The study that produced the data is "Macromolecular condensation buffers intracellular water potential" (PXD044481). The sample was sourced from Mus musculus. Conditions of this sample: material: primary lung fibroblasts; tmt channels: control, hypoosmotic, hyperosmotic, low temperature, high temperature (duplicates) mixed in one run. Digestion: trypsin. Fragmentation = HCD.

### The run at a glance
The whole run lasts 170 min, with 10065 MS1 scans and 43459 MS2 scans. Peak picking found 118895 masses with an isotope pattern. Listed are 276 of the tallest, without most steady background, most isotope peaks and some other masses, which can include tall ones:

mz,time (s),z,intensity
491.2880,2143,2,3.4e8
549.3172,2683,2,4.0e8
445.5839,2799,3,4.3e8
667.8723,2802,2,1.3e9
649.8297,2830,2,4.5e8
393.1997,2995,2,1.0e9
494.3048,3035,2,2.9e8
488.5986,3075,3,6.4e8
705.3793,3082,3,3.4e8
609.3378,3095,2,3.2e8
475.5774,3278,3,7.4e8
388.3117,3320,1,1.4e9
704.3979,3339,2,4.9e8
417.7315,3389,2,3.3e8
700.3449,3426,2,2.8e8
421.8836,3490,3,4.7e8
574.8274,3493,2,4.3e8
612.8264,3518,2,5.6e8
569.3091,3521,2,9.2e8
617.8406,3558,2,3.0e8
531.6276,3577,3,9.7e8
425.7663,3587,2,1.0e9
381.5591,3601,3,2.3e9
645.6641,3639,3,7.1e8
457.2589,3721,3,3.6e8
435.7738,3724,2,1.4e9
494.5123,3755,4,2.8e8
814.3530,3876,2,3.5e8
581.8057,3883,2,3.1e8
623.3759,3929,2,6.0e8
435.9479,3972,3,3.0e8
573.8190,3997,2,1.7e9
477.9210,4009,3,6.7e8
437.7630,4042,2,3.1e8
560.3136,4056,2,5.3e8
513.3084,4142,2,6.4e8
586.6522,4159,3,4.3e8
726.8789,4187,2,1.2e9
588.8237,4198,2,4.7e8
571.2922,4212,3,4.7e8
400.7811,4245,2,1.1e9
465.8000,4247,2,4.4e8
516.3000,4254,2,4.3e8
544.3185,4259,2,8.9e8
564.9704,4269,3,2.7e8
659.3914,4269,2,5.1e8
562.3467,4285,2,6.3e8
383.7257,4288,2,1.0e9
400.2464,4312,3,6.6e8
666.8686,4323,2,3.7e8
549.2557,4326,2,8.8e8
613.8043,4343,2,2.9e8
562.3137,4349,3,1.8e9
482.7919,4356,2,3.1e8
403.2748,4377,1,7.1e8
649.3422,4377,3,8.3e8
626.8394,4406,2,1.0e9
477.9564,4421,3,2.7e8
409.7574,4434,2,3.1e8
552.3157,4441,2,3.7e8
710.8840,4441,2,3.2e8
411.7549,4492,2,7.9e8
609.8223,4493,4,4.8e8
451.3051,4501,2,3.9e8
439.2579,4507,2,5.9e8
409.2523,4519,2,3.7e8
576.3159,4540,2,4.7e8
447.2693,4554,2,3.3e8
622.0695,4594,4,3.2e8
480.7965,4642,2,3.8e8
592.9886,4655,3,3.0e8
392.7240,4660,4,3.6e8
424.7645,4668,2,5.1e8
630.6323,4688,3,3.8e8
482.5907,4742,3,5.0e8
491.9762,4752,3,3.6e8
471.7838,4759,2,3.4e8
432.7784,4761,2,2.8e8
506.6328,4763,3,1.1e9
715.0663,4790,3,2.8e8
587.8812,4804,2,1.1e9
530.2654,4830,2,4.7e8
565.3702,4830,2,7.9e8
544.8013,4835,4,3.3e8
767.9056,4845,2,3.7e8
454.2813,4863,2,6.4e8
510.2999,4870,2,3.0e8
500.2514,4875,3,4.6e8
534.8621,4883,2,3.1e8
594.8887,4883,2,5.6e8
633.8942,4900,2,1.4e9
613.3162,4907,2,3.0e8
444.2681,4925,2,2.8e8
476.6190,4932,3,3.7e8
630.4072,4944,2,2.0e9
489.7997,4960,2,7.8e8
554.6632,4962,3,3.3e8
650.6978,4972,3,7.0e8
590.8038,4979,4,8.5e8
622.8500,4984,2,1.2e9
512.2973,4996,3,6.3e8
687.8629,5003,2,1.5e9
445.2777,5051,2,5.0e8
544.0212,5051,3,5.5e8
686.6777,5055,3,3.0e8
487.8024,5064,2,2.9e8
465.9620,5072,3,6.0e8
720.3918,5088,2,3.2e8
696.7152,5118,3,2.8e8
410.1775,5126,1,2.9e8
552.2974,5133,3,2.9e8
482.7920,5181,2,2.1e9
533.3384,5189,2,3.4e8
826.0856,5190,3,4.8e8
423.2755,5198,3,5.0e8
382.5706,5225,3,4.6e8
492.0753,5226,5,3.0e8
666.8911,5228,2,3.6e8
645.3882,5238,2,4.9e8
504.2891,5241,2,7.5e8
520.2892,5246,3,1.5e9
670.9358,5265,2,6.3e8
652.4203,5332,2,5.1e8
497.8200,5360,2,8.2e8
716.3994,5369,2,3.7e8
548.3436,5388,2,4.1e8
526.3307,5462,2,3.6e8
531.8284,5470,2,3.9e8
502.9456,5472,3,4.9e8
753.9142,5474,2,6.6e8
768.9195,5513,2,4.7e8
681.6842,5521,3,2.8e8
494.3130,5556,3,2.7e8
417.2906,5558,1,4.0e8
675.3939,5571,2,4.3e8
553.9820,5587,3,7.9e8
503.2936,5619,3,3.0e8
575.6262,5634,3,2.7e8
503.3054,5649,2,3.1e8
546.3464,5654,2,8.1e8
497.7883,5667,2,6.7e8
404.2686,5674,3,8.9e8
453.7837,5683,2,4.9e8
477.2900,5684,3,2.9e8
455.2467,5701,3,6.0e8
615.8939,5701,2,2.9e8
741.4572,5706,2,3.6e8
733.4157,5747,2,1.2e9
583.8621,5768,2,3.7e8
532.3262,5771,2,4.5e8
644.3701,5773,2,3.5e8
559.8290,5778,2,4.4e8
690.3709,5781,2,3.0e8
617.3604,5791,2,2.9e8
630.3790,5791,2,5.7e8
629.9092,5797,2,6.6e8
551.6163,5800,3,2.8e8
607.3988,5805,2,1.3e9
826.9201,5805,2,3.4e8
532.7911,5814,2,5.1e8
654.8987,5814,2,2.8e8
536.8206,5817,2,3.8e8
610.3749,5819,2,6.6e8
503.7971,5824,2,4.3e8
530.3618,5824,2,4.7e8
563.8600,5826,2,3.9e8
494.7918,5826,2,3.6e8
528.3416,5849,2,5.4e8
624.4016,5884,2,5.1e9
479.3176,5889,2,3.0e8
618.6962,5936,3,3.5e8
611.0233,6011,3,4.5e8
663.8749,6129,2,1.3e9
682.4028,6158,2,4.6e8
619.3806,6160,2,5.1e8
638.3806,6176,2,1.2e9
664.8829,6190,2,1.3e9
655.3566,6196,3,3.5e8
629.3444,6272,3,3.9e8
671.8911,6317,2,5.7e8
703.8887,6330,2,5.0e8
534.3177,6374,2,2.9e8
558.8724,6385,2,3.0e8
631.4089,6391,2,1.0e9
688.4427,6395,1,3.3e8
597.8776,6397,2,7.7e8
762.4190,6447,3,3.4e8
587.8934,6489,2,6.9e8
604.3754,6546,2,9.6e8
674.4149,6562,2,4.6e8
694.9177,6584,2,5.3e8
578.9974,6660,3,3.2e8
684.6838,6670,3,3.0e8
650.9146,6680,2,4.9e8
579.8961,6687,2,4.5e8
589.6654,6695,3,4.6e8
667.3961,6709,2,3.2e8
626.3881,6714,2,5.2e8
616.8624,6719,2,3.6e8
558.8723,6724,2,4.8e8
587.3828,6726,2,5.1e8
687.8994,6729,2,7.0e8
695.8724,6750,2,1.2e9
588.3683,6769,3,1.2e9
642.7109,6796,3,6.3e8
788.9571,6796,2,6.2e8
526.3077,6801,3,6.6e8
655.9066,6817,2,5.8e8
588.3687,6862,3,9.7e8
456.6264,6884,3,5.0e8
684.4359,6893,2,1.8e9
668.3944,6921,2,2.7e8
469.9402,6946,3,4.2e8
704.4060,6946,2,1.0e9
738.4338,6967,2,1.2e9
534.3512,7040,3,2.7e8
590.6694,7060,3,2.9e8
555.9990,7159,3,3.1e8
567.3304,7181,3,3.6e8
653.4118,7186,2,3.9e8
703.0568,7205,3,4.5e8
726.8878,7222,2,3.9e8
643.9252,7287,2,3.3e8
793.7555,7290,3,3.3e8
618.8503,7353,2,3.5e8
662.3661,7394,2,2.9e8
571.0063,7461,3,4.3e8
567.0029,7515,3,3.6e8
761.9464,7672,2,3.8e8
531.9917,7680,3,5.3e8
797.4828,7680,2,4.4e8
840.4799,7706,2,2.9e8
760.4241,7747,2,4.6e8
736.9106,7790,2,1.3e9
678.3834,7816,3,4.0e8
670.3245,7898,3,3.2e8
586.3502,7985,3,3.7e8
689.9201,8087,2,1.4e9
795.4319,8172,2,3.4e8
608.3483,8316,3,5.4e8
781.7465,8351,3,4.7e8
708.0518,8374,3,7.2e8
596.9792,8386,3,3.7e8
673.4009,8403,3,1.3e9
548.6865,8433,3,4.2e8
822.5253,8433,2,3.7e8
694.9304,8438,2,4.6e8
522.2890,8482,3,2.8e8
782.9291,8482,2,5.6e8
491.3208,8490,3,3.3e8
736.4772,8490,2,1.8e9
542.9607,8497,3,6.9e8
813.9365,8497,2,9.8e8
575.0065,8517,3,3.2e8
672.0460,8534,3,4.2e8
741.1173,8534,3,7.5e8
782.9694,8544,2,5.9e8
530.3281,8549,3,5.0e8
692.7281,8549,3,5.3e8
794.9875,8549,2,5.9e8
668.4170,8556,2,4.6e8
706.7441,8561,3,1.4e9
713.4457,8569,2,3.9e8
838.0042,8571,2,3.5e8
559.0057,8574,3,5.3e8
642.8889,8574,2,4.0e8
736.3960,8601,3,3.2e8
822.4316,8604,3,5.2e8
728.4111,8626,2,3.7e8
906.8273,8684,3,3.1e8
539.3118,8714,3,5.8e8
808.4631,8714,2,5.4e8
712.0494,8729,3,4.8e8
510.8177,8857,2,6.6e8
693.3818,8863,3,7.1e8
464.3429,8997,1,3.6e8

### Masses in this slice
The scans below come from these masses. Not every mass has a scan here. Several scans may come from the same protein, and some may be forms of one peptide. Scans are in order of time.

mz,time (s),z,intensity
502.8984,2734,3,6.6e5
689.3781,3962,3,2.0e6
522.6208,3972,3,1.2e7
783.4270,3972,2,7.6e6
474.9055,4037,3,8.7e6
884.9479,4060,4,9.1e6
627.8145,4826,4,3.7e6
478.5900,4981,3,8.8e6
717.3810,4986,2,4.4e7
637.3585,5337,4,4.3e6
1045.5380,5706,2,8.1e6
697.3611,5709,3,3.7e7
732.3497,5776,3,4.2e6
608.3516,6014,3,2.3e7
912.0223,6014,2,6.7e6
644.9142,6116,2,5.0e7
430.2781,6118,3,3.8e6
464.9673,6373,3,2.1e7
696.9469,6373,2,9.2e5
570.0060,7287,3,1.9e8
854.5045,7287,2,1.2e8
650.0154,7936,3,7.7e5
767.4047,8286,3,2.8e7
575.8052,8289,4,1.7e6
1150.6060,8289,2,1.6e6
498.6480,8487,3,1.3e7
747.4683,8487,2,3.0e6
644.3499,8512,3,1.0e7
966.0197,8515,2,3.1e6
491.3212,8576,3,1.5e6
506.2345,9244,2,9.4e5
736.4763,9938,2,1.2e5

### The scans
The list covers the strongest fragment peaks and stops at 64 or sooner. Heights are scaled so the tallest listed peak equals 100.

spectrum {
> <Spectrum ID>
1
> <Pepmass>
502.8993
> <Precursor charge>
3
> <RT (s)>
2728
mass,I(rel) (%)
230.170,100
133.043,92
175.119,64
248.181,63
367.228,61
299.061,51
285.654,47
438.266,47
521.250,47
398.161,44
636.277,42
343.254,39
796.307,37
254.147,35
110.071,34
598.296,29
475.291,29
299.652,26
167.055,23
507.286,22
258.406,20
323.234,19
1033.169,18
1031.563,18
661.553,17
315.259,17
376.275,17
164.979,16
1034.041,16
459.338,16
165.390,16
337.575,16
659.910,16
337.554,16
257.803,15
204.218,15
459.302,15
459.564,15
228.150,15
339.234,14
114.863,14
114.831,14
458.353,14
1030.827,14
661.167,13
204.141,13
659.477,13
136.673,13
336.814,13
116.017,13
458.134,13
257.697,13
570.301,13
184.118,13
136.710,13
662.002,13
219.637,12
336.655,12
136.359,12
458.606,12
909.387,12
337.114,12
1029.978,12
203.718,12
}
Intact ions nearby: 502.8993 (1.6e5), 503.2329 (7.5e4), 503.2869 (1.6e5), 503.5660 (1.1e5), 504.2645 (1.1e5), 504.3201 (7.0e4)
Best match: (+229.16)-HAC(+57.02)LC(+57.02)DSC(+57.02)VR [0.99]
Protein: Cell growth regulator with RING finger domain protein 1 (Cgrrf1, Q8BMJ7)
Ions assigned: 230.170 -> intact tag, 133.043 -> Imm-C(cam), 175.119 -> y1, 367.228 -> b1, 438.266 -> b2, 521.250 -> y4, 636.277 -> y5, 796.307 -> y6, 110.071 -> Imm-H, 598.296 -> b3, 299.652 -> b3(2+), 339.234 -> a1, 570.301 -> a3, 184.118 -> b1(2+), 219.637 -> b2(2+), 909.387 -> y7

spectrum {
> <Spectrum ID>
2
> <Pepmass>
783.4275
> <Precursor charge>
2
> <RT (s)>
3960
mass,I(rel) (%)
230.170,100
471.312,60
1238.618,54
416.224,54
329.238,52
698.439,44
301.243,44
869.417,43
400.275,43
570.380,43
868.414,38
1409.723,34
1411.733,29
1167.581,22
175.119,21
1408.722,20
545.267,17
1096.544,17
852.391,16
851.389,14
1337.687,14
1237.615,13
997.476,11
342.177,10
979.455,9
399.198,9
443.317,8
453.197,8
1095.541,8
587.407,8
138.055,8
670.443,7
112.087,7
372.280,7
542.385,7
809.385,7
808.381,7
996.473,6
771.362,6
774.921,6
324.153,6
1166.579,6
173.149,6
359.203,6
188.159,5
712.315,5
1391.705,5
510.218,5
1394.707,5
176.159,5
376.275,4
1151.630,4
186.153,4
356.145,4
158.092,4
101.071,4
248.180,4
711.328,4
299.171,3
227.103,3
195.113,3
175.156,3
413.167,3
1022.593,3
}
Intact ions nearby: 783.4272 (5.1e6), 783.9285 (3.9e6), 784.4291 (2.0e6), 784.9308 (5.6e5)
Best match: (+229.16)-VAAVQPPEEGPSR [0.99]
Protein: Eukaryotic translation initiation factor 4B (Eif4b, Q8BGD9)
Ions assigned: 230.170 -> intact tag, 471.312 -> b3, 416.224 -> y4, 329.238 -> b1, 698.439 -> b5, 301.243 -> a1, 400.275 -> b2, 570.380 -> b4, 868.414 -> y8, 175.119 -> y1, 545.267 -> y5, 851.389 -> y8-NH3, 1237.615 -> y12, 342.177 -> y3-NH3, 979.455 -> y9-NH3, 399.198 -> y4-NH3, 443.317 -> a3, 453.197 -> int(PPEE), 1095.541 -> y10, 670.443 -> a5, 112.087 -> Imm-R-NH3, 372.280 -> a2, 542.385 -> a4, 996.473 -> y9, 771.362 -> y7, 774.921 -> p-NH3(2+), 324.153 -> int(PPE), 1166.579 -> y11, 359.203 -> y3, 510.218 -> int(PPEEG), 356.145 -> int(PEE), 158.092 -> y1-NH3, 101.071 -> Imm-Q, 299.171 -> int(AVQ), 227.103 -> int(PE), 195.113 -> int(PP), 413.167 -> int(PEEG)

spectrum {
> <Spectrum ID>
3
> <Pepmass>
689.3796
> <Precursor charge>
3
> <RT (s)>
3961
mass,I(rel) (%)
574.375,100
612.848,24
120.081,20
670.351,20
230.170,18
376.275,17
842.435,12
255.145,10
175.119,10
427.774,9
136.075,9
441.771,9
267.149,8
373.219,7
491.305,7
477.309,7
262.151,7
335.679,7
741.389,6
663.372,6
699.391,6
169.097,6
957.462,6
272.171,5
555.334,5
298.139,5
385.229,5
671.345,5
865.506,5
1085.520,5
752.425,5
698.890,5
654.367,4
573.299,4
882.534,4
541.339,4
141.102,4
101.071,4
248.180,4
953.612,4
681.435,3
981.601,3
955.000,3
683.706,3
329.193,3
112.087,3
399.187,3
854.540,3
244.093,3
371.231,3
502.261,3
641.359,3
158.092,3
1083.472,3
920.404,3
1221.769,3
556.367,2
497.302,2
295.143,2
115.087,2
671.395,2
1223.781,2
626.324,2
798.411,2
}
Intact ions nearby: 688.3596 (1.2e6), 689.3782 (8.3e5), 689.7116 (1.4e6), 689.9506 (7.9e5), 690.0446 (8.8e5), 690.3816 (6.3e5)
Best match: (+229.16)-QRPASLVQDTAPAETPR [0.99]
Protein: Heme oxygenase 1 (Hmox1, P14901)
Ions assigned: 612.848 -> b9(2+), 670.351 -> y6, 230.170 -> intact tag, 842.435 -> y8, 255.145 -> y2-NH3, 175.119 -> y1, 441.771 -> b6(2+), 373.219 -> y3, 491.305 -> b7(2+), 335.679 -> y6(2+), 741.389 -> y7, 663.372 -> b10(2+), 699.391 -> b11(2+) isotope, 957.462 -> y9, 272.171 -> y2, 555.334 -> b8(2+), 298.139 -> int(PAE), 385.229 -> b5(2+), 865.506 -> b6-NH3, 1085.520 -> y10, 752.425 -> b5-NH3, 698.890 -> b11(2+), 654.367 -> b10-H2O(2+), 573.299 -> y5, 882.534 -> b6, 101.071 -> Imm-Q, 953.612 -> a7, 981.601 -> b7, 683.706 -> p-NH3(3+), 112.087 -> Imm-R-NH3, 399.187 -> int(PAET), 854.540 -> a6, 371.231 -> int(ASLV), 502.261 -> y4, 158.092 -> y1-NH3, 497.302 -> b2-NH3

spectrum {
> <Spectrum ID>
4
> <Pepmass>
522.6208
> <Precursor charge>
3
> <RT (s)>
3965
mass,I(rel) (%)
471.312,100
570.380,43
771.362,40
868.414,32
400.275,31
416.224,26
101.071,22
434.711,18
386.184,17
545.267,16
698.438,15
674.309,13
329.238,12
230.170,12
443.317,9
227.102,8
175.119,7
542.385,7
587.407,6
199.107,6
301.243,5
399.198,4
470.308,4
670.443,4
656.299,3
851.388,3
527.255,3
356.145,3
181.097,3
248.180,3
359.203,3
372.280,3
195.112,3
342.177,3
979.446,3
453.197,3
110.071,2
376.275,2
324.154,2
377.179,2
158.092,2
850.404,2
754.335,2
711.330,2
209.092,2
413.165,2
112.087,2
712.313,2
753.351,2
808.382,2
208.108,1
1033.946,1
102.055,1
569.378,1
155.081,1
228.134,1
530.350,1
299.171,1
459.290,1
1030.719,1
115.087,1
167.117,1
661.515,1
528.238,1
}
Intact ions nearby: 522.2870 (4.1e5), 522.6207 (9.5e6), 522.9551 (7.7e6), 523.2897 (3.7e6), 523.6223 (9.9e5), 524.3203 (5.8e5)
The same neutral mass as scan 2, at another charge and at about the same time. Shared peaks include that scan's b4, b5, y1, y3, y4, y5, y7 and y8.
Best match: (+229.16)-VAAVQPPEEGPSR [0.99]
Protein: Eukaryotic translation initiation factor 4B (Eif4b, Q8BGD9)
Ions assigned: 471.312 -> b3, 570.380 -> b4, 771.362 -> y7, 868.414 -> y8, 400.275 -> b2, 416.224 -> y4, 101.071 -> Imm-Q, 434.711 -> y8(2+), 386.184 -> y7(2+), 545.267 -> y5, 698.438 -> b5, 674.309 -> y6, 329.238 -> b1, 230.170 -> intact tag, 443.317 -> a3, 227.102 -> int(PE), 175.119 -> y1, 542.385 -> a4, 199.107 -> int(PE-CO), 301.243 -> a1, 399.198 -> y4-NH3, 670.443 -> a5, 656.299 -> y6-H2O, 851.388 -> y8-NH3, 527.255 -> y5-H2O, 356.145 -> int(PEE), 359.203 -> y3, 372.280 -> a2, 195.112 -> int(PP), 342.177 -> y3-NH3, 979.446 -> y9-NH3, 453.197 -> int(PPEE), 324.154 -> int(PPE), 377.179 -> y7-H2O(2+), 158.092 -> y1-NH3, 850.404 -> y8-H2O, 754.335 -> y7-NH3, 209.092 -> int(PE-H2O), 413.165 -> int(PEEG), 112.087 -> Imm-R-NH3, 753.351 -> y7-H2O, 102.055 -> Imm-E, 155.081 -> int(GP), 228.134 -> int(VQ), 299.171 -> int(AVQ), 167.117 -> int(PP-CO), 528.238 -> y5-NH3

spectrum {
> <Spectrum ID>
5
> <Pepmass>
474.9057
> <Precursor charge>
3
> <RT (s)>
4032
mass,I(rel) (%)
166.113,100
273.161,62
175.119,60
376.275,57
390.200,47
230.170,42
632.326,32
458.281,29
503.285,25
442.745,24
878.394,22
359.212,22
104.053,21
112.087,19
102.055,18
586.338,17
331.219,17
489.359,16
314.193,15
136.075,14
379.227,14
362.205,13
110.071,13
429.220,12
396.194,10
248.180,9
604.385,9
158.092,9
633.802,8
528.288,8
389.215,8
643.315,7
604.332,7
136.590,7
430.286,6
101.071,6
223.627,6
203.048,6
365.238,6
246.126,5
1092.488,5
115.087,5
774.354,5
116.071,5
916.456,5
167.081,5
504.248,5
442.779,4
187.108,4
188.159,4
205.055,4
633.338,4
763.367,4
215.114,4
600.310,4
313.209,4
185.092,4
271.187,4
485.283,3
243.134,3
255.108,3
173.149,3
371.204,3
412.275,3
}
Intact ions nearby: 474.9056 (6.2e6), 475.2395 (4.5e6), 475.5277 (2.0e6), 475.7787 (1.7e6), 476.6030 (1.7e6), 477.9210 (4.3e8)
Best match: (+229.16)-C(+57.02)LEMDVDRR [0.99]
Protein: Serine/threonine-protein kinase PAK 3 (Pak3, Q61036)
Ions assigned: 166.113 -> y2(2+), 273.161 -> y4(2+), 175.119 -> y1, 390.200 -> b1, 230.170 -> intact tag, 632.326 -> b3, 503.285 -> b2, 878.394 -> b5, 104.053 -> Imm-M, 112.087 -> Imm-R-NH3, 102.055 -> Imm-E, 331.219 -> y2, 314.193 -> y2-NH3, 362.205 -> a1, 429.220 -> y3-NH3, 396.194 -> y6(2+), 158.092 -> y1-NH3, 528.288 -> y4-NH3, 643.315 -> y5-NH3, 604.332 -> a3, 223.627 -> y3(2+), 1092.488 -> b7, 774.354 -> y6-NH3, 763.367 -> b4, 215.114 -> y3-NH3(2+), 313.209 -> y2-H2O, 243.134 -> int(LE), 371.204 -> int(VDR)

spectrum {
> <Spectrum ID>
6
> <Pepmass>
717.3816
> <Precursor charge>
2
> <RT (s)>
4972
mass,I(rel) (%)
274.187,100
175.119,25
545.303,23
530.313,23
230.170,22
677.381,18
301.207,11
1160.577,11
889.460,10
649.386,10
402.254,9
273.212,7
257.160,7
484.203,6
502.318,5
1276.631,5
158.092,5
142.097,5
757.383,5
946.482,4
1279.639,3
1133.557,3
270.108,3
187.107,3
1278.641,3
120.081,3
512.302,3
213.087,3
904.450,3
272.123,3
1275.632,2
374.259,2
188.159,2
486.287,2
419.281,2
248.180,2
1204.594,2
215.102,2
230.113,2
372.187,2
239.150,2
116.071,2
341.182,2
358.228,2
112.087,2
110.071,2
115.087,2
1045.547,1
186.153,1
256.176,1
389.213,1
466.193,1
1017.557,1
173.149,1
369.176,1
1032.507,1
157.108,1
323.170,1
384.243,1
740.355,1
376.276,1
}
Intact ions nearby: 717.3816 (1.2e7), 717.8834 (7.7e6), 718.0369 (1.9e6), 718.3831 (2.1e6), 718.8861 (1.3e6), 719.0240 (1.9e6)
Best match: (+229.16)-ATQFPDGVDVR [0.99]
Protein: Lysosomal phospholipase A and acyltransferase (Pla2g15, Q8VEB4)
Ions assigned: 274.187 -> y2, 175.119 -> y1, 545.303 -> y5, 530.313 -> b3, 230.170 -> intact tag, 677.381 -> b4, 301.207 -> b1, 1160.577 -> b9, 889.460 -> b6, 649.386 -> a4, 402.254 -> b2, 273.212 -> a1, 257.160 -> y2-NH3, 484.203 -> int(PDGVD), 502.318 -> a3, 158.092 -> y1-NH3, 757.383 -> y7, 946.482 -> b7, 1133.557 -> y10, 270.108 -> int(PDG), 187.107 -> int(VD-CO), 120.081 -> Imm-F, 512.302 -> b3-H2O, 213.087 -> int(PD), 904.450 -> y8, 272.123 -> int(DGV), 374.259 -> a2, 215.102 -> int(VD), 230.113 -> int(TQ), 372.187 -> y3-NH3, 112.087 -> Imm-R-NH3, 1045.547 -> b8, 256.176 -> y2-H2O, 389.213 -> y3, 1017.557 -> a8, 369.176 -> int(PDGV), 1032.507 -> y9, 157.108 -> y1-H2O, 384.243 -> b2-H2O, 740.355 -> y7-NH3

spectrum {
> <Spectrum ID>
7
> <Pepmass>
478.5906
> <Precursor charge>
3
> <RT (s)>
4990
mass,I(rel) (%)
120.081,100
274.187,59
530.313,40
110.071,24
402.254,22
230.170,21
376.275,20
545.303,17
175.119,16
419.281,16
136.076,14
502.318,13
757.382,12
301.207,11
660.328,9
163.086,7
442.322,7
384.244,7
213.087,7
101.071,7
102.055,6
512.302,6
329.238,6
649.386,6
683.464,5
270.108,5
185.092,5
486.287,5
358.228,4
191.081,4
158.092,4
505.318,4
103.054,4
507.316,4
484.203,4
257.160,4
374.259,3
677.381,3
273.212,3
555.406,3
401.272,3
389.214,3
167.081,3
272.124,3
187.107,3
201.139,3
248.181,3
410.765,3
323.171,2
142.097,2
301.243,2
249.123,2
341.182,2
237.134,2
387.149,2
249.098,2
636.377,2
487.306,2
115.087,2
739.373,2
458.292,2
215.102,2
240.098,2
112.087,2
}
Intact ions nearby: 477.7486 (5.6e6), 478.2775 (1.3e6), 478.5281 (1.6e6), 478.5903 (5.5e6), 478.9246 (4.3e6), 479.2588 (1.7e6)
The same neutral mass as scan 6, at another charge and at about the same time. Recurring here: that scan's b2, b3, b4, y1, y2, y3, y5 and y7.
Best match: (+229.16)-ATQFPDGVDVR [0.99]
Protein: Lysosomal phospholipase A and acyltransferase (Pla2g15, Q8VEB4)
Ions assigned: 120.081 -> Imm-F, 274.187 -> y2, 530.313 -> b3, 402.254 -> b2, 230.170 -> intact tag, 545.303 -> y5, 175.119 -> y1, 502.318 -> a3, 757.382 -> y7, 301.207 -> b1, 660.328 -> y6, 384.244 -> b2-H2O, 213.087 -> int(PD), 101.071 -> Imm-Q, 512.302 -> b3-H2O, 649.386 -> a4, 270.108 -> int(PDG), 185.092 -> int(PD-CO), 158.092 -> y1-NH3, 484.203 -> int(PDGVD), 257.160 -> y2-NH3, 374.259 -> a2, 677.381 -> b4, 273.212 -> a1, 389.214 -> y3, 272.124 -> int(DGV), 187.107 -> int(VD-CO), 387.149 -> int(DGVD), 739.373 -> y7-H2O, 215.102 -> int(VD), 112.087 -> Imm-R-NH3

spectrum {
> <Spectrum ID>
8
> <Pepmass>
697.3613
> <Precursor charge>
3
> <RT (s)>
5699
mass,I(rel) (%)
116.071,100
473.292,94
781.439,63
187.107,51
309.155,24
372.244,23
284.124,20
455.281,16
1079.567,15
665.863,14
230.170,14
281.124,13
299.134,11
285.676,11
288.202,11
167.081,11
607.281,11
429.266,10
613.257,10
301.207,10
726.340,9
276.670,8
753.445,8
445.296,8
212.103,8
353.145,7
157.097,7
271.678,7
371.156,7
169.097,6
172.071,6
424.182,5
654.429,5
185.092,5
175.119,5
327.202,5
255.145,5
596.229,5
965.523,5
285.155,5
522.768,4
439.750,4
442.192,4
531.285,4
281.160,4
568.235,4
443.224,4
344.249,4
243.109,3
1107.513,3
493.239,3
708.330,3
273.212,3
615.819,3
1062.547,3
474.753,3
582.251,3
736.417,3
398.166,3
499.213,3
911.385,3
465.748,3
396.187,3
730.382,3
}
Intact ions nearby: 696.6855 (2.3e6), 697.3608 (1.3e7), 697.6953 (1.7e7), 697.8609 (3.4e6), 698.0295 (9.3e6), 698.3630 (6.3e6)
Best match: (+229.16)-AATPPNPSNPADSAGNLVAP [0.90]
Protein: BAG family molecular chaperone regulator 3 (Bag3, Q9JLV1)
Ions assigned: 116.071 -> y1, 473.292 -> b3, 781.439 -> b6, 187.107 -> y2, 309.155 -> int(PPN), 372.244 -> b2, 284.124 -> int(PAD), 455.281 -> b3-H2O, 1079.567 -> b9, 230.170 -> intact tag, 281.124 -> int(NPS-H2O), 299.134 -> int(NPS), 167.081 -> int(PS-H2O), 607.281 -> int(PPNPSN), 301.207 -> b1, 753.445 -> a6, 445.296 -> a3, 212.103 -> int(PN), 157.097 -> int(PS-CO), 371.156 -> int(PADS), 169.097 -> y2-H2O, 172.071 -> int(GN), 185.092 -> int(PS), 327.202 -> int(NLV), 965.523 -> b8, 285.155 -> int(GNL), 442.192 -> int(PADSA), 344.249 -> a2, 243.109 -> int(AGN), 493.239 -> int(PPNPS), 273.212 -> a1, 1062.547 -> b9-NH3, 582.251 -> int(PSNPAD), 398.166 -> int(NPAD), 499.213 -> int(PADSAG), 396.187 -> int(PNPS)

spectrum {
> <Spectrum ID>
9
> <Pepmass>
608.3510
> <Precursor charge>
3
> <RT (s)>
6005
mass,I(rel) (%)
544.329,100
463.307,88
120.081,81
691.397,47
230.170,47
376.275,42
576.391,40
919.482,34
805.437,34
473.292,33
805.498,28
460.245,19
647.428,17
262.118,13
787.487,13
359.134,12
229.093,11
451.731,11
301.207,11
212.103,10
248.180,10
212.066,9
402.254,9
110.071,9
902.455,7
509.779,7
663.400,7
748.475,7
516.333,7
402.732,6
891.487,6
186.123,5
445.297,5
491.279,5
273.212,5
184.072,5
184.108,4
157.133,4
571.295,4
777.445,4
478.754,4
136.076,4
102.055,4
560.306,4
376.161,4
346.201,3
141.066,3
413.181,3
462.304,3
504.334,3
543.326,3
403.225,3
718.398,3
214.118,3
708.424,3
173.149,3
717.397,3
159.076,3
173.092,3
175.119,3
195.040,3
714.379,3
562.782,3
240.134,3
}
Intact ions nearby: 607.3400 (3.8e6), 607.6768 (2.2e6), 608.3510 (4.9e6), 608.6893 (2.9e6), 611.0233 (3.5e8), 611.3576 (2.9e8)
Best match: (+229.16)-ATAAFNNVGTAISK(+229.16) [0.99]
Protein: Tumor protein D53 (Tpd52l1, O54818)
Ions assigned: 544.329 -> b4, 463.307 -> y2, 120.081 -> Imm-F, 691.397 -> b5, 230.170 -> intact tag, 376.275 -> y1, 576.391 -> y3, 919.482 -> b7, 805.437 -> b6, 473.292 -> b3, 805.498 -> y6, 647.428 -> y4, 262.118 -> int(FN), 787.487 -> y6-H2O, 229.093 -> int(NN), 301.207 -> b1, 402.254 -> b2, 902.455 -> b7-NH3, 663.400 -> a5, 748.475 -> y5, 516.333 -> a4, 891.487 -> a7, 186.123 -> int(NV-CO), 445.297 -> a3, 273.212 -> a1, 777.445 -> a6, 376.161 -> int(FNN), 141.066 -> int(GT-H2O), 214.118 -> int(NV), 159.076 -> int(GT), 173.092 -> int(TA)

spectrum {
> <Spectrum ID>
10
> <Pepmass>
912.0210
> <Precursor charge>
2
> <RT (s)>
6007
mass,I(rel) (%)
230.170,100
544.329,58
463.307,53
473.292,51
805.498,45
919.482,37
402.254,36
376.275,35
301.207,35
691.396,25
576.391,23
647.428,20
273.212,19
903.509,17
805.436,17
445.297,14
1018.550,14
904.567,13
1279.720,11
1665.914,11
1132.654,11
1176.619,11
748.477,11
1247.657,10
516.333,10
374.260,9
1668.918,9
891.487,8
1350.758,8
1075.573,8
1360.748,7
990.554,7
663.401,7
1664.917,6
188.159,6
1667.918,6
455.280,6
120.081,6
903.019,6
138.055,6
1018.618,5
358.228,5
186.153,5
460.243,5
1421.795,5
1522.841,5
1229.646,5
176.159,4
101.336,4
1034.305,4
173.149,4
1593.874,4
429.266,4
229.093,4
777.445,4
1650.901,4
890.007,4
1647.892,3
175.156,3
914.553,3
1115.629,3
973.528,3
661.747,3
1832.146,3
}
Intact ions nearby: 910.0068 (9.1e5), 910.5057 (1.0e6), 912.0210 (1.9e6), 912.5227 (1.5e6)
Same neutral mass as scan 9, at another charge and at about the same time. The peaks in common include scan 9's b6, b7, y1, y2, y3, y4, y5 and y6.
Best match: (+229.16)-ATAAFNNVGTAISK(+229.16) [0.99]
Protein: Tumor protein D53 (Tpd52l1, O54818)
Ions assigned: 230.170 -> intact tag, 544.329 -> b4, 463.307 -> y2, 473.292 -> b3, 805.498 -> y6, 919.482 -> b7, 402.254 -> b2, 376.275 -> y1, 301.207 -> b1, 691.396 -> b5, 576.391 -> y3, 647.428 -> y4, 273.212 -> a1, 903.509 -> p-NH3(2+), 805.436 -> b6, 445.297 -> a3, 1018.550 -> b8, 904.567 -> y7, 1279.720 -> y10, 1132.654 -> y9, 1176.619 -> b10, 748.477 -> y5, 1247.657 -> b11, 516.333 -> a4, 374.260 -> a2, 891.487 -> a7, 1350.758 -> y11, 1075.573 -> b9, 1360.748 -> b12, 990.554 -> a8, 663.401 -> a5, 455.280 -> b3-H2O, 120.081 -> Imm-F, 903.019 -> p-H2O(2+), 1018.618 -> y8, 1421.795 -> y12, 1522.841 -> y13, 1229.646 -> b11-H2O, 229.093 -> int(NN), 777.445 -> a6, 1115.629 -> y9-NH3

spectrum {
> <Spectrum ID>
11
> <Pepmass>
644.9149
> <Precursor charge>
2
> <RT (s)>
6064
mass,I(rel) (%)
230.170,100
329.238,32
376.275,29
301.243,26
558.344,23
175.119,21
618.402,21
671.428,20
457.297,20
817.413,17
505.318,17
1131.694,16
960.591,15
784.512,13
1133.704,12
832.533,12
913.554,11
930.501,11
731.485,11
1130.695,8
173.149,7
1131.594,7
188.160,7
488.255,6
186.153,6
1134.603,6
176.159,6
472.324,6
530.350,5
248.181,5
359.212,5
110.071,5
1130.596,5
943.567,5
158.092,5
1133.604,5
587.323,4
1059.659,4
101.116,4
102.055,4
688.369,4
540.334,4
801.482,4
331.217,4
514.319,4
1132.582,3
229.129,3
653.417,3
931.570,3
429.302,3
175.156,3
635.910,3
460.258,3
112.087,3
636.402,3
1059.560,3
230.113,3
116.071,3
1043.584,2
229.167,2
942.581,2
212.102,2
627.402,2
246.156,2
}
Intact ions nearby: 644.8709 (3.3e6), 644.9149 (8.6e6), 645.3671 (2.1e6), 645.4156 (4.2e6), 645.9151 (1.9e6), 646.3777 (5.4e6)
Best match: (+229.16)-VQTILEK(+229.16) [0.99]
Protein: BAG family molecular chaperone regulator 3 (Bag3, Q9JLV1)
Ions assigned: 230.170 -> intact tag, 329.238 -> b1, 376.275 -> y1, 301.243 -> a1, 558.344 -> b3, 618.402 -> y3, 671.428 -> b4, 457.297 -> b2, 505.318 -> y2, 960.591 -> y6, 784.512 -> b5, 832.533 -> y5, 913.554 -> b6, 731.485 -> y4, 530.350 -> a3, 943.567 -> y6-NH3, 102.055 -> Imm-E, 540.334 -> b3-H2O, 653.417 -> b4-H2O, 429.302 -> a2, 635.910 -> p-H2O(2+), 636.402 -> p-NH3(2+), 230.113 -> int(QT), 942.581 -> y6-H2O, 212.102 -> int(QT-H2O)

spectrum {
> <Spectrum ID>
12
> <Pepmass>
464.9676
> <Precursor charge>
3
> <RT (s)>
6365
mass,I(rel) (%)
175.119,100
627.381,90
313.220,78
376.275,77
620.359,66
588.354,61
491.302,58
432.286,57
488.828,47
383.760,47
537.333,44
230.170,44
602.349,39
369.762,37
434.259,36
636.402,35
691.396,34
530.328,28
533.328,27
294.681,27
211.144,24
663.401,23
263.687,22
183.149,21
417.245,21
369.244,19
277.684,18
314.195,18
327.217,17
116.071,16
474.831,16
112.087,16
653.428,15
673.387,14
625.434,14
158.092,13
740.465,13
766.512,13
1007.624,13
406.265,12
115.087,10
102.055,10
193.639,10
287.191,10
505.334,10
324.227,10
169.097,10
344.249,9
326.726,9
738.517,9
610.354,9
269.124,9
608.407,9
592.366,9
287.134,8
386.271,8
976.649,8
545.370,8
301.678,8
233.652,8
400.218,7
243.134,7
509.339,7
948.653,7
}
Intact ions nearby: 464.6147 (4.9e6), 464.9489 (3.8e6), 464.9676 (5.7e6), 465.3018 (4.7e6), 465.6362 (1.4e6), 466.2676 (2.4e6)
Best match: (+229.16)-RPAVLPLLER [0.99]
Protein: Induced myeloid leukemia cell differentiation protein Mcl-1 homolog (Mcl1, P97287)
Ions assigned: 175.119 -> y1, 627.381 -> y5, 432.286 -> b6(2+), 488.828 -> b7(2+), 383.760 -> b5(2+), 537.333 -> b3-NH3, 230.170 -> intact tag, 636.402 -> b4-NH3, 530.328 -> y4, 211.144 -> int(LP), 183.149 -> int(LP-CO), 417.245 -> y3, 277.684 -> b3(2+), 314.195 -> y5(2+), 327.217 -> b4(2+), 112.087 -> Imm-R-NH3, 653.428 -> b4, 625.434 -> a4, 158.092 -> y1-NH3, 740.465 -> y6, 766.512 -> b5, 1007.624 -> y9, 102.055 -> Imm-E, 193.639 -> b1(2+), 324.227 -> int(LPL), 169.097 -> int(PA), 738.517 -> a5, 610.354 -> y5-NH3, 287.134 -> y2-NH3, 386.271 -> b1, 976.649 -> b7, 545.370 -> b8(2+), 233.652 -> b2-NH3(2+), 400.218 -> y3-NH3, 243.134 -> int(LE), 948.653 -> a7

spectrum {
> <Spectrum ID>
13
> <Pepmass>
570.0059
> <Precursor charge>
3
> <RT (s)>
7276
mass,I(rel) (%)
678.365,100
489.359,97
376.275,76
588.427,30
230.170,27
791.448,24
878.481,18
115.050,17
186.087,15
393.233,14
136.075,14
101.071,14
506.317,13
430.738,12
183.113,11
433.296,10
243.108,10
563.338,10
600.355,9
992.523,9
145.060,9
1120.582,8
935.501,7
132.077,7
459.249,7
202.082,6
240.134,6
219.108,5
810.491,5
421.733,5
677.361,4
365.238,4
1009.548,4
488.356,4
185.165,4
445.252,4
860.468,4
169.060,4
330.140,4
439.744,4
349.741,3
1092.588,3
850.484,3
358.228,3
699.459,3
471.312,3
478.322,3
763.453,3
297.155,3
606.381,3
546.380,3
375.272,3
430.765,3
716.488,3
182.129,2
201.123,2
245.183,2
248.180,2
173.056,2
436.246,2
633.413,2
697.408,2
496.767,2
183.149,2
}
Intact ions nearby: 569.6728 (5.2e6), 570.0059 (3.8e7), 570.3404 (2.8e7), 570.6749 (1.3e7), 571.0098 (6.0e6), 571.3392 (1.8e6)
Best match: (+229.16)-YLGDLSGGQVLK(+229.16) [0.99]
Protein: Heme oxygenase 1 (Hmox1, P14901)
Ions assigned: 678.365 -> b4, 489.359 -> y2, 376.275 -> y1, 588.427 -> y3, 230.170 -> intact tag, 791.448 -> b5, 878.481 -> b6, 115.050 -> int(GG), 186.087 -> int(GQ), 393.233 -> b1, 136.075 -> Imm-Y, 101.071 -> Imm-Q, 506.317 -> b2, 183.113 -> int(LS-H2O), 243.108 -> int(GGQ), 563.338 -> b3, 992.523 -> b8, 145.060 -> int(SG), 1120.582 -> b9, 935.501 -> b7, 202.082 -> int(SGG), 365.238 -> a1, 860.468 -> b6-H2O, 330.140 -> int(SGGQ), 1092.588 -> a9, 850.484 -> a6, 699.459 -> y4-NH3, 478.322 -> a2, 763.453 -> a5, 716.488 -> y4, 201.123 -> int(LS), 245.183 -> y2(2+), 173.056 -> int(GD)

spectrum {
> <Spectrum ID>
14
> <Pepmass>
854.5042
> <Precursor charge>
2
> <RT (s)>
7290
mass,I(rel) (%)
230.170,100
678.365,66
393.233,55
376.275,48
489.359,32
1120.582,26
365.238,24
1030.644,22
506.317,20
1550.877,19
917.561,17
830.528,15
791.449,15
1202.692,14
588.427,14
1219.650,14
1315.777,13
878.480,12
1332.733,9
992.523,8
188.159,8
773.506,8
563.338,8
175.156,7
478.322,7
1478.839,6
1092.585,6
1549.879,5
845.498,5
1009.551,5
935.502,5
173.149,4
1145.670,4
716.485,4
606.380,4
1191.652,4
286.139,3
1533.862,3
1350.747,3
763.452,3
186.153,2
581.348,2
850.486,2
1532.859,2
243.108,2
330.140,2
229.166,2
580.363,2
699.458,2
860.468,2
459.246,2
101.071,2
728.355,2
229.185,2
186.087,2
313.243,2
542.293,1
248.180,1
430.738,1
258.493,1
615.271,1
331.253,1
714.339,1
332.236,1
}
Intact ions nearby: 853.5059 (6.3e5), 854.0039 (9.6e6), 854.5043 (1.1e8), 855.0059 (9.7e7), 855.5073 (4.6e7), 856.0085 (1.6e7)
Same neutral mass as scan 13, at another charge and at about the same time. Recurring here: scan 13's b6, b7, b8, b9, y1, y2, y3 and y4.
Best match: (+229.16)-YLGDLSGGQVLK(+229.16) [0.99]
Protein: Heme oxygenase 1 (Hmox1, P14901)
Ions assigned: 230.170 -> intact tag, 678.365 -> b4, 393.233 -> b1, 376.275 -> y1, 489.359 -> y2, 1120.582 -> b9, 365.238 -> a1, 1030.644 -> y8, 506.317 -> b2, 917.561 -> y7, 830.528 -> y6, 791.449 -> b5, 1202.692 -> y10, 588.427 -> y3, 1219.650 -> b10, 1315.777 -> y11, 878.480 -> b6, 1332.733 -> b11, 992.523 -> b8, 773.506 -> y5, 563.338 -> b3, 478.322 -> a2, 1092.585 -> a9, 845.498 -> p-H2O(2+), 935.502 -> b7, 1145.670 -> y9, 716.485 -> y4, 1191.652 -> a10, 286.139 -> int(LGD), 763.452 -> a5, 850.486 -> a6, 243.108 -> int(GGQ), 330.140 -> int(SGGQ), 699.458 -> y4-NH3, 860.468 -> b6-H2O, 101.071 -> Imm-Q, 186.087 -> int(GQ)

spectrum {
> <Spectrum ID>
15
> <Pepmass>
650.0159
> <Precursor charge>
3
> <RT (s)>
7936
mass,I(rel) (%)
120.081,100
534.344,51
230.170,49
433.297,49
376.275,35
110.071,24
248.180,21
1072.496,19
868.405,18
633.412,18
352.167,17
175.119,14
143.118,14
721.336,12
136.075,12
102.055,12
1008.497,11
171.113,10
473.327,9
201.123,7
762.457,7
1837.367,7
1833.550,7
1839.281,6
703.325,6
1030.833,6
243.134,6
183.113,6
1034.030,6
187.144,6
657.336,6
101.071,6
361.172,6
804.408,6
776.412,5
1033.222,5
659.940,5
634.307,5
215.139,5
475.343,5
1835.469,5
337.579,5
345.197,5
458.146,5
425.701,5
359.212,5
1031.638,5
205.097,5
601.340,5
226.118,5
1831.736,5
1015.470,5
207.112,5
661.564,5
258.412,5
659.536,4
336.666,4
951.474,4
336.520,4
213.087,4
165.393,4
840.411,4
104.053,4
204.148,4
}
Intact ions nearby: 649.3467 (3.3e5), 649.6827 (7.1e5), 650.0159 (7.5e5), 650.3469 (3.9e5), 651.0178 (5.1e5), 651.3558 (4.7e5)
Best match: (+229.16)-EM(+15.99)QSFFGLEVTGK(+229.16) via the M+1 peak [0.99]
Protein: Collagenase 3 (Mmp13, P33435)
Ions assigned: 120.081 -> Imm-F, 534.344 -> y3, 230.170 -> intact tag, 433.297 -> y2, 376.275 -> y1, 1072.496 -> b7, 868.405 -> b5, 633.412 -> y4, 352.167 -> int(FFG), 143.118 -> int(GL-CO), 721.336 -> b4, 102.055 -> Imm-E, 1008.497 -> b7-CH4SO, 171.113 -> int(GL), 201.123 -> int(VT), 762.457 -> y5, 703.325 -> b4-H2O, 243.134 -> int(LE), 183.113 -> int(VT-H2O), 657.336 -> b4-CH4SO, 101.071 -> Imm-Q, 804.408 -> b5-CH4SO, 634.307 -> b3, 215.139 -> int(LE-CO), 359.212 -> b1, 205.097 -> int(FG), 1015.470 -> b6, 951.474 -> b6-CH4SO, 840.411 -> a5, 104.053 -> Imm-M

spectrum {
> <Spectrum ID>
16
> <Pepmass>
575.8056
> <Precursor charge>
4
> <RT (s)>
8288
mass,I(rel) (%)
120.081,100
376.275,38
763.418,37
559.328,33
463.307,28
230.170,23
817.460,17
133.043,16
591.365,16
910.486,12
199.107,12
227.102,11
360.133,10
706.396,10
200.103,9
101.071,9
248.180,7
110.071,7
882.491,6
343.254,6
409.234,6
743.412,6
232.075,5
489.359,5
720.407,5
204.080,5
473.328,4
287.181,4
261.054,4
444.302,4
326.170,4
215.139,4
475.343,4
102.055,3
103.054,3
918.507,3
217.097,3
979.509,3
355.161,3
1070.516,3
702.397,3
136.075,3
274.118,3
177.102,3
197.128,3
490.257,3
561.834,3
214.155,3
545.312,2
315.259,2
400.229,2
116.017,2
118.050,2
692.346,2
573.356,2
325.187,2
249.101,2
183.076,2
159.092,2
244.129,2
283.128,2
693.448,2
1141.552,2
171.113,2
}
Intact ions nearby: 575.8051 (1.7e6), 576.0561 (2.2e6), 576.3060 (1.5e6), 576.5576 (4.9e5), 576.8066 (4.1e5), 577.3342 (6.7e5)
Best match: (+229.16)-LTDFGFC(+57.02)AQITPEQSK(+229.16) [0.99]
Protein: Serine/threonine-protein kinase PAK 3 (Pak3, Q61036) (or a close relative)
Ions assigned: 120.081 -> Imm-F, 376.275 -> y1, 763.418 -> b5, 559.328 -> b3, 463.307 -> y2, 230.170 -> intact tag, 817.460 -> y5, 133.043 -> Imm-C(cam), 591.365 -> y3, 910.486 -> b6, 199.107 -> int(TP), 227.102 -> int(PE), 360.133 -> int(C(+57.02)AQ), 706.396 -> b4, 200.103 -> int(AQ), 101.071 -> Imm-Q, 882.491 -> a6, 343.254 -> b1, 409.234 -> y5(2+), 232.075 -> int(C(+57.02)A), 720.407 -> y4, 204.080 -> int(C(+57.02)A-CO), 287.181 -> y3-H2O(2+), 444.302 -> b2, 215.139 -> int(IT), 102.055 -> Imm-E, 918.507 -> y6, 355.161 -> int(PEQ), 1070.516 -> b7, 702.397 -> y4-H2O, 197.128 -> int(IT-H2O), 315.259 -> a1, 400.229 -> y5-H2O(2+), 573.356 -> y3-H2O, 1141.552 -> b8, 171.113 -> int(TP-CO)

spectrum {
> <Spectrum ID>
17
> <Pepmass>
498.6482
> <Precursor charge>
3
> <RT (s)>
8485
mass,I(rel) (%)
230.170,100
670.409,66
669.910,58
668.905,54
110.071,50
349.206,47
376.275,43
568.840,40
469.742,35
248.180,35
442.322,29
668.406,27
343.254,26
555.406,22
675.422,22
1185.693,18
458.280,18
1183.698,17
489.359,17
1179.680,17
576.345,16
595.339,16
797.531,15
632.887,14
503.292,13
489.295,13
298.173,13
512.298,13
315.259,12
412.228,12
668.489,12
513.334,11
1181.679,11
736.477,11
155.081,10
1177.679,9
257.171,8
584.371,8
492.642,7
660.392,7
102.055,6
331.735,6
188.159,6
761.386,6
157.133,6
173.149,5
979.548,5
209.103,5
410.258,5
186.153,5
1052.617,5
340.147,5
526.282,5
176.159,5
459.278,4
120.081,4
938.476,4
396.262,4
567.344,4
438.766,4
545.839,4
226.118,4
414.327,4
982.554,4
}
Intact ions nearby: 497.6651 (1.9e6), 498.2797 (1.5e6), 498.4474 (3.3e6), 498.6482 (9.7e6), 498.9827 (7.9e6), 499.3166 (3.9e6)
Best match: (+229.16)-LVILEGELK(+229.16) with a sodium ion in place of a proton (+21.982 Da) (unlocalised) [0.90]
Protein: Tropomyosin alpha-4 chain (Tpm4, Q6IRU2)
Ions assigned: 230.170 -> intact tag, 376.275 -> y1, 442.322 -> b2, 343.254 -> b1, 555.406 -> b3, 675.422 -> y4, 489.359 -> y2, 576.345 -> y8(2+), 315.259 -> a1, 668.489 -> b4, 492.642 -> p-H2O(3+), 102.055 -> Imm-E, 1052.617 -> y7, 567.344 -> y8-H2O(2+), 414.327 -> a2

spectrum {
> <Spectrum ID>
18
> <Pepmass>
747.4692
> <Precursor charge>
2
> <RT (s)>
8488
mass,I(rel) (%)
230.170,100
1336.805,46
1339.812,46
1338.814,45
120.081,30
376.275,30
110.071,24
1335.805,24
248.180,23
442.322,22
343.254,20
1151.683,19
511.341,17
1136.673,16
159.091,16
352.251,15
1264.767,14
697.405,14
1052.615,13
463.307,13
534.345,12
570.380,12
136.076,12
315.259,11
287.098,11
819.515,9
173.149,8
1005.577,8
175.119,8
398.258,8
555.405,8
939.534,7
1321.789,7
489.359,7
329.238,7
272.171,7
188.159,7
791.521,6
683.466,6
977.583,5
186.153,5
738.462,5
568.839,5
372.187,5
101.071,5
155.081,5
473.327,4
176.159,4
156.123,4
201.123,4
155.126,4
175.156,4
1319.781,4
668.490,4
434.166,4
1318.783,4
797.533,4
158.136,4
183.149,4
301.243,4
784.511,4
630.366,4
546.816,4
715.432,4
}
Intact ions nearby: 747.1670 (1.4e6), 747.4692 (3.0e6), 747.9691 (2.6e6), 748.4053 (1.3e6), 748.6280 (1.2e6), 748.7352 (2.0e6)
Same neutral mass as scan 17, at another charge and at about the same time. A modification may sit on another residue here, which would move the fragments between the two sites. The peaks in common include that scan's b1, b2, b3, b4, y1, y2 and y7.
Best match: (+229.16)-LVILEGELK(+229.16) + a sodium ion in place of a proton (+21.982 Da) (site open) [0.90]
Protein: Tropomyosin alpha-4 chain (Tpm4, Q6IRU2)
Ions assigned: 230.170 -> intact tag, 376.275 -> y1, 442.322 -> b2, 343.254 -> b1, 1151.683 -> y8, 697.405 -> y4, 1052.615 -> y7, 315.259 -> a1, 1005.577 -> b7, 555.405 -> b3, 939.534 -> y6, 489.359 -> y2, 977.583 -> a7, 738.462 -> p-H2O(2+), 668.490 -> b4, 797.533 -> b5

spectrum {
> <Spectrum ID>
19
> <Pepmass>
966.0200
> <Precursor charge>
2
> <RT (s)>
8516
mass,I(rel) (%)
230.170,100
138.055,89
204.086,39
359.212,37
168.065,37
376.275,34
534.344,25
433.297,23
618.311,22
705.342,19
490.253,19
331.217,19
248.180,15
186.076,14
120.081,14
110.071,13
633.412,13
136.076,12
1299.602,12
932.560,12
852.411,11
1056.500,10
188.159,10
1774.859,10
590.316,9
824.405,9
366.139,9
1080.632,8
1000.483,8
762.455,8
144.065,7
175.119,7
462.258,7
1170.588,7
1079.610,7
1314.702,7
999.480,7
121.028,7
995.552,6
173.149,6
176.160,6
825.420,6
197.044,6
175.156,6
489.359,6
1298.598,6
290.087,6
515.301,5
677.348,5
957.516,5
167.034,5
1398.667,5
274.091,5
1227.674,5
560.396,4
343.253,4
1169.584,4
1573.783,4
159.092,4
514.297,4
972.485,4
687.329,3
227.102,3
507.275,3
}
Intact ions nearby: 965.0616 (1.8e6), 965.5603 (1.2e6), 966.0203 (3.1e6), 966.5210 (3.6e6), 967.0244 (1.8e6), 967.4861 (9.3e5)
Best match: (+229.16)-EMQSFFGLEVTGK(+229.16) [0.99]
Protein: Collagenase 3 (Mmp13, P33435)
Ions assigned: 230.170 -> intact tag, 359.212 -> b1, 376.275 -> y1, 534.344 -> y3, 433.297 -> y2, 618.311 -> b3, 705.342 -> b4, 490.253 -> b2, 331.217 -> a1, 120.081 -> Imm-F, 633.412 -> y4, 932.560 -> y7, 852.411 -> b5, 1056.500 -> b7, 590.316 -> a3, 1000.483 -> b6 isotope, 762.455 -> y5, 462.258 -> a2, 999.480 -> b6, 677.348 -> a4, 1169.584 -> b8, 687.329 -> b4-H2O

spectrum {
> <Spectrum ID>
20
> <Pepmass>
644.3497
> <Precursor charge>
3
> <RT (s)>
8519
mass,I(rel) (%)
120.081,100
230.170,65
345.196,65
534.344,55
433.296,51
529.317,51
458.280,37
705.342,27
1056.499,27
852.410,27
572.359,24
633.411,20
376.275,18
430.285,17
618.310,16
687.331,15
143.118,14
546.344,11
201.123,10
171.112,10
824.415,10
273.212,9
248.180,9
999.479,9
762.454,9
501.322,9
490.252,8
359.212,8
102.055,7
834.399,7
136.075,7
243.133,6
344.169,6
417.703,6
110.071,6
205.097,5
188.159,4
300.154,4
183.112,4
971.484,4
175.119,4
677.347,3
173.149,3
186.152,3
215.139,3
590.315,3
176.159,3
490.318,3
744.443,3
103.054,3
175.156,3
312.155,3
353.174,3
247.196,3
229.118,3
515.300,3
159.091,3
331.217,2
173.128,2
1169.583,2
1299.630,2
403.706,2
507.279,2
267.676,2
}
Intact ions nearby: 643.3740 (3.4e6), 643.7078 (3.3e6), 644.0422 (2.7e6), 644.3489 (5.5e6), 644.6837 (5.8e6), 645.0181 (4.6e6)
Same neutral mass as scan 19, at another charge and at about the same time. Recurring here: that scan's b6, b7, b8, y1, y2, y3, y4 and y5.
Best match: (+229.16)-EMQSFFGLEVTGK(+229.16) [0.99]
Protein: Collagenase 3 (Mmp13, P33435)
Ions assigned: 120.081 -> Imm-F, 230.170 -> intact tag, 534.344 -> y3, 433.296 -> y2, 705.342 -> b4, 1056.499 -> b7, 852.410 -> b5, 633.411 -> y4, 376.275 -> y1, 618.310 -> b3, 687.331 -> b4-H2O, 143.118 -> int(GL-CO), 201.123 -> int(VT), 171.112 -> int(GL), 824.415 -> a5, 999.479 -> b6, 762.454 -> y5, 490.252 -> b2, 359.212 -> b1, 102.055 -> Imm-E, 834.399 -> b5-H2O, 243.133 -> int(LE), 205.097 -> int(FG), 300.154 -> int(GLE), 183.112 -> int(VT-H2O), 971.484 -> a6, 677.347 -> a4, 215.139 -> int(LE-CO), 590.315 -> a3, 744.443 -> y5-H2O, 229.118 -> int(EV), 331.217 -> a1, 173.128 -> int(VT-CO), 1169.583 -> b8, 267.676 -> y3(2+)

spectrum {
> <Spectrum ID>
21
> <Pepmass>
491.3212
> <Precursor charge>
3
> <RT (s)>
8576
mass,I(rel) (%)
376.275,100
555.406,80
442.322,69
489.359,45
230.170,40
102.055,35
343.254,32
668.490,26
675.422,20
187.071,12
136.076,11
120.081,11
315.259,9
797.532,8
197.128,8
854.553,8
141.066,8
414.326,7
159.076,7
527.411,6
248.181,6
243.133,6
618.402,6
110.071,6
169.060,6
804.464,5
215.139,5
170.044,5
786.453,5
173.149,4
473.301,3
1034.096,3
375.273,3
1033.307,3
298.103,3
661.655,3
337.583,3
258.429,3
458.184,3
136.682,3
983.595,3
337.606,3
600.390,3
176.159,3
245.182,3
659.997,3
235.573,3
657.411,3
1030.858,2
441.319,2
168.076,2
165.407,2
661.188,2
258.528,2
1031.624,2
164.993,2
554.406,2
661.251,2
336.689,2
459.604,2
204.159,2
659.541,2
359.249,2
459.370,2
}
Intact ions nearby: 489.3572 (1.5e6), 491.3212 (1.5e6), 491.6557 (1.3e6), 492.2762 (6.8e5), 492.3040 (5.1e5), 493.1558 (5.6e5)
Against scan 17, the neutral mass is about 21.98 Da lighter. The peaks in common include scan 17's b1, b2, b3, b4, y1, y2 and y4.
Best match: (+229.16)-LVILEGELK(+229.16) [0.99]
Protein: Tropomyosin alpha-4 chain (Tpm4, Q6IRU2)
Ions assigned: 376.275 -> y1, 555.406 -> b3, 442.322 -> b2, 489.359 -> y2, 230.170 -> intact tag, 102.055 -> Imm-E, 343.254 -> b1, 668.490 -> b4, 675.422 -> y4, 187.071 -> int(EG), 315.259 -> a1, 797.532 -> b5, 854.553 -> b6, 414.326 -> a2, 159.076 -> int(EG-CO), 527.411 -> a3, 243.133 -> int(LE), 618.402 -> y3, 169.060 -> int(EG-H2O), 804.464 -> y5, 215.139 -> int(LE-CO), 786.453 -> y5-H2O, 983.595 -> b7, 600.390 -> y3-H2O, 245.182 -> y2(2+), 657.411 -> y4-H2O, 359.249 -> y1-NH3

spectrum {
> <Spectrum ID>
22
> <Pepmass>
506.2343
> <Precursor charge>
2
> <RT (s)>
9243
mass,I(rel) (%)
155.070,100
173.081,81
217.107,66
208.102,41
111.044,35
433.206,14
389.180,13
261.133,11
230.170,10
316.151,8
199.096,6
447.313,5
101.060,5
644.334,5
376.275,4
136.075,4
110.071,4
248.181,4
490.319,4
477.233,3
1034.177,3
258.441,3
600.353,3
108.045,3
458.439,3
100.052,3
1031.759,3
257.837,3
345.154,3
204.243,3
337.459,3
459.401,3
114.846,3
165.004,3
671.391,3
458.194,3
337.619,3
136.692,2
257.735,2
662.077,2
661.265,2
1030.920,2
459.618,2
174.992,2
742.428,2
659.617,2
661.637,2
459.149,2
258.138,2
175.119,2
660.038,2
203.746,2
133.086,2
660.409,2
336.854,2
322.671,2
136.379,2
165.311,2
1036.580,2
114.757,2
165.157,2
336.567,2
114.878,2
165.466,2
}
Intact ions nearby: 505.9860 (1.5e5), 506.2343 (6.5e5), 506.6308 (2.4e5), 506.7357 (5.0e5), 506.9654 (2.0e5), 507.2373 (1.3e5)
Best match: unidentified

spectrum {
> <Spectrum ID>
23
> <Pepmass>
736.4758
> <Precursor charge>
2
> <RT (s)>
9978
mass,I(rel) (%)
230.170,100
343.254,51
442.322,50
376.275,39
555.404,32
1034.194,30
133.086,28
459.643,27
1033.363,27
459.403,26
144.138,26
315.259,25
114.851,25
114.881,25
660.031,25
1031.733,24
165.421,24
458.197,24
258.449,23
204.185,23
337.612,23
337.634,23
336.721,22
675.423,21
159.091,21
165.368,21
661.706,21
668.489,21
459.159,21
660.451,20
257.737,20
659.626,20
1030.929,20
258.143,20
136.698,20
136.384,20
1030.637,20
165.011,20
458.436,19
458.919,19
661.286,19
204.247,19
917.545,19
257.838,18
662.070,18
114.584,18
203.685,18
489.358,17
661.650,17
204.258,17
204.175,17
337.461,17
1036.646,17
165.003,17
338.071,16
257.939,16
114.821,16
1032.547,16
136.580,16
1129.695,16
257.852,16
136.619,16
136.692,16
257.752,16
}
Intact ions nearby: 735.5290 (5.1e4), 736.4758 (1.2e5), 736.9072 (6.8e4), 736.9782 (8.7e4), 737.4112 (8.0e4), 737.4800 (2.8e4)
Same neutral mass as scan 21, at another charge, but 23 min later. The peaks in common include that scan's b1, b2, b3, b4, y1, y2 and y4.
Best match: (+229.16)-LVILEGELK(+229.16) [0.99]
Protein: Tropomyosin alpha-4 chain (Tpm4, Q6IRU2)
Ions assigned: 230.170 -> intact tag, 343.254 -> b1, 442.322 -> b2, 376.275 -> y1, 555.404 -> b3, 315.259 -> a1, 675.423 -> y4, 668.489 -> b4, 1030.637 -> y7, 917.545 -> y6, 489.358 -> y2, 1129.695 -> y8

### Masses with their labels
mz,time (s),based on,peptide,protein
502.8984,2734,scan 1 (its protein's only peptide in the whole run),(+229.16)-HAC(+57.02)LC(+57.02)DSC(+57.02)VR,Cgrrf1 (rests on one peptide)
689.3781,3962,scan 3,(+229.16)-QRPASLVQDTAPAETPR,Hmox1
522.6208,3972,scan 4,(+229.16)-VAAVQPPEEGPSR,Eif4b
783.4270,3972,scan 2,(+229.16)-VAAVQPPEEGPSR,Eif4b
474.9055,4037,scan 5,(+229.16)-C(+57.02)LEMDVDRR,Pak3
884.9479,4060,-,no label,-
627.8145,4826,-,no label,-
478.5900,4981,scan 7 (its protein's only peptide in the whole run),(+229.16)-ATQFPDGVDVR,Pla2g15 (rests on one peptide)
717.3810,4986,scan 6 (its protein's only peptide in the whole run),(+229.16)-ATQFPDGVDVR,Pla2g15 (rests on one peptide)
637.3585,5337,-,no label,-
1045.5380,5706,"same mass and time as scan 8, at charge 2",(+229.16)-AATPPNPSNPADSAGNLVAP,Bag3
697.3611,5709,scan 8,(+229.16)-AATPPNPSNPADSAGNLVAP,Bag3
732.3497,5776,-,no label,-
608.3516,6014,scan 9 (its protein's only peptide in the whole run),(+229.16)-ATAAFNNVGTAISK(+229.16),Tpd52l1 (rests on one peptide)
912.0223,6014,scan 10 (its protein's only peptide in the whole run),(+229.16)-ATAAFNNVGTAISK(+229.16),Tpd52l1 (rests on one peptide)
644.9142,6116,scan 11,(+229.16)-VQTILEK(+229.16),Bag3
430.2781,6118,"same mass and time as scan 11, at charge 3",(+229.16)-VQTILEK(+229.16),Bag3
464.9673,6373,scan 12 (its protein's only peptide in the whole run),(+229.16)-RPAVLPLLER,Mcl1 (rests on one peptide)
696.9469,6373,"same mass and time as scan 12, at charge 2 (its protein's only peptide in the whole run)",(+229.16)-RPAVLPLLER,Mcl1 (rests on one peptide)
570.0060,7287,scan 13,(+229.16)-YLGDLSGGQVLK(+229.16),Hmox1
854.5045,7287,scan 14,(+229.16)-YLGDLSGGQVLK(+229.16),Hmox1
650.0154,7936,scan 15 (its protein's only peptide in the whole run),(+229.16)-EM(+15.99)QSFFGLEVTGK(+229.16) via the M+1 peak,Mmp13 (rests on one peptide)
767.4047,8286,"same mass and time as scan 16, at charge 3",(+229.16)-LTDFGFC(+57.02)AQITPEQSK(+229.16),Pak3 (or a close relative)
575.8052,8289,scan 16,(+229.16)-LTDFGFC(+57.02)AQITPEQSK(+229.16),Pak3 (or a close relative)
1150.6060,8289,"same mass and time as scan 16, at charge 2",(+229.16)-LTDFGFC(+57.02)AQITPEQSK(+229.16),Pak3 (or a close relative)
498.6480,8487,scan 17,(+229.16)-LVILEGELK(+229.16) with a sodium ion in place of a proton (+21.982 Da) (unlocalised),Tpm4
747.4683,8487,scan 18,(+229.16)-LVILEGELK(+229.16) with a sodium ion in place of a proton (+21.982 Da); the site is not settled,Tpm4
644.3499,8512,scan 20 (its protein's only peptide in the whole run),(+229.16)-EMQSFFGLEVTGK(+229.16),Mmp13 (rests on one peptide)
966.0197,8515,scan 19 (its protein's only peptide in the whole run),(+229.16)-EMQSFFGLEVTGK(+229.16),Mmp13 (rests on one peptide)
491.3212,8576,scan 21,(+229.16)-LVILEGELK(+229.16),Tpm4
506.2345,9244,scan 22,no label,-
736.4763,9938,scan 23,(+229.16)-LVILEGELK(+229.16),Tpm4

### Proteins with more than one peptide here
- Scans 3, 13 and 14: 2 peptides of Heme oxygenase 1 (Hmox1, P14901). These scans cover residues 137-148 and 238-254 of its 289 residues.
- Scans 5 and 16: 2 peptides of Serine/threonine-protein kinase PAK 3 (Pak3, Q61036). These scans cover residues 418-433 and 514-522 of its 559 residues. 1 of the peptides could also come from a close relative.
- Scans 8 and 11: 2 peptides of BAG family molecular chaperone regulator 3 (Bag3, Q9JLV1). These scans cover residues 492-498 and 558-577 of its 577 residues.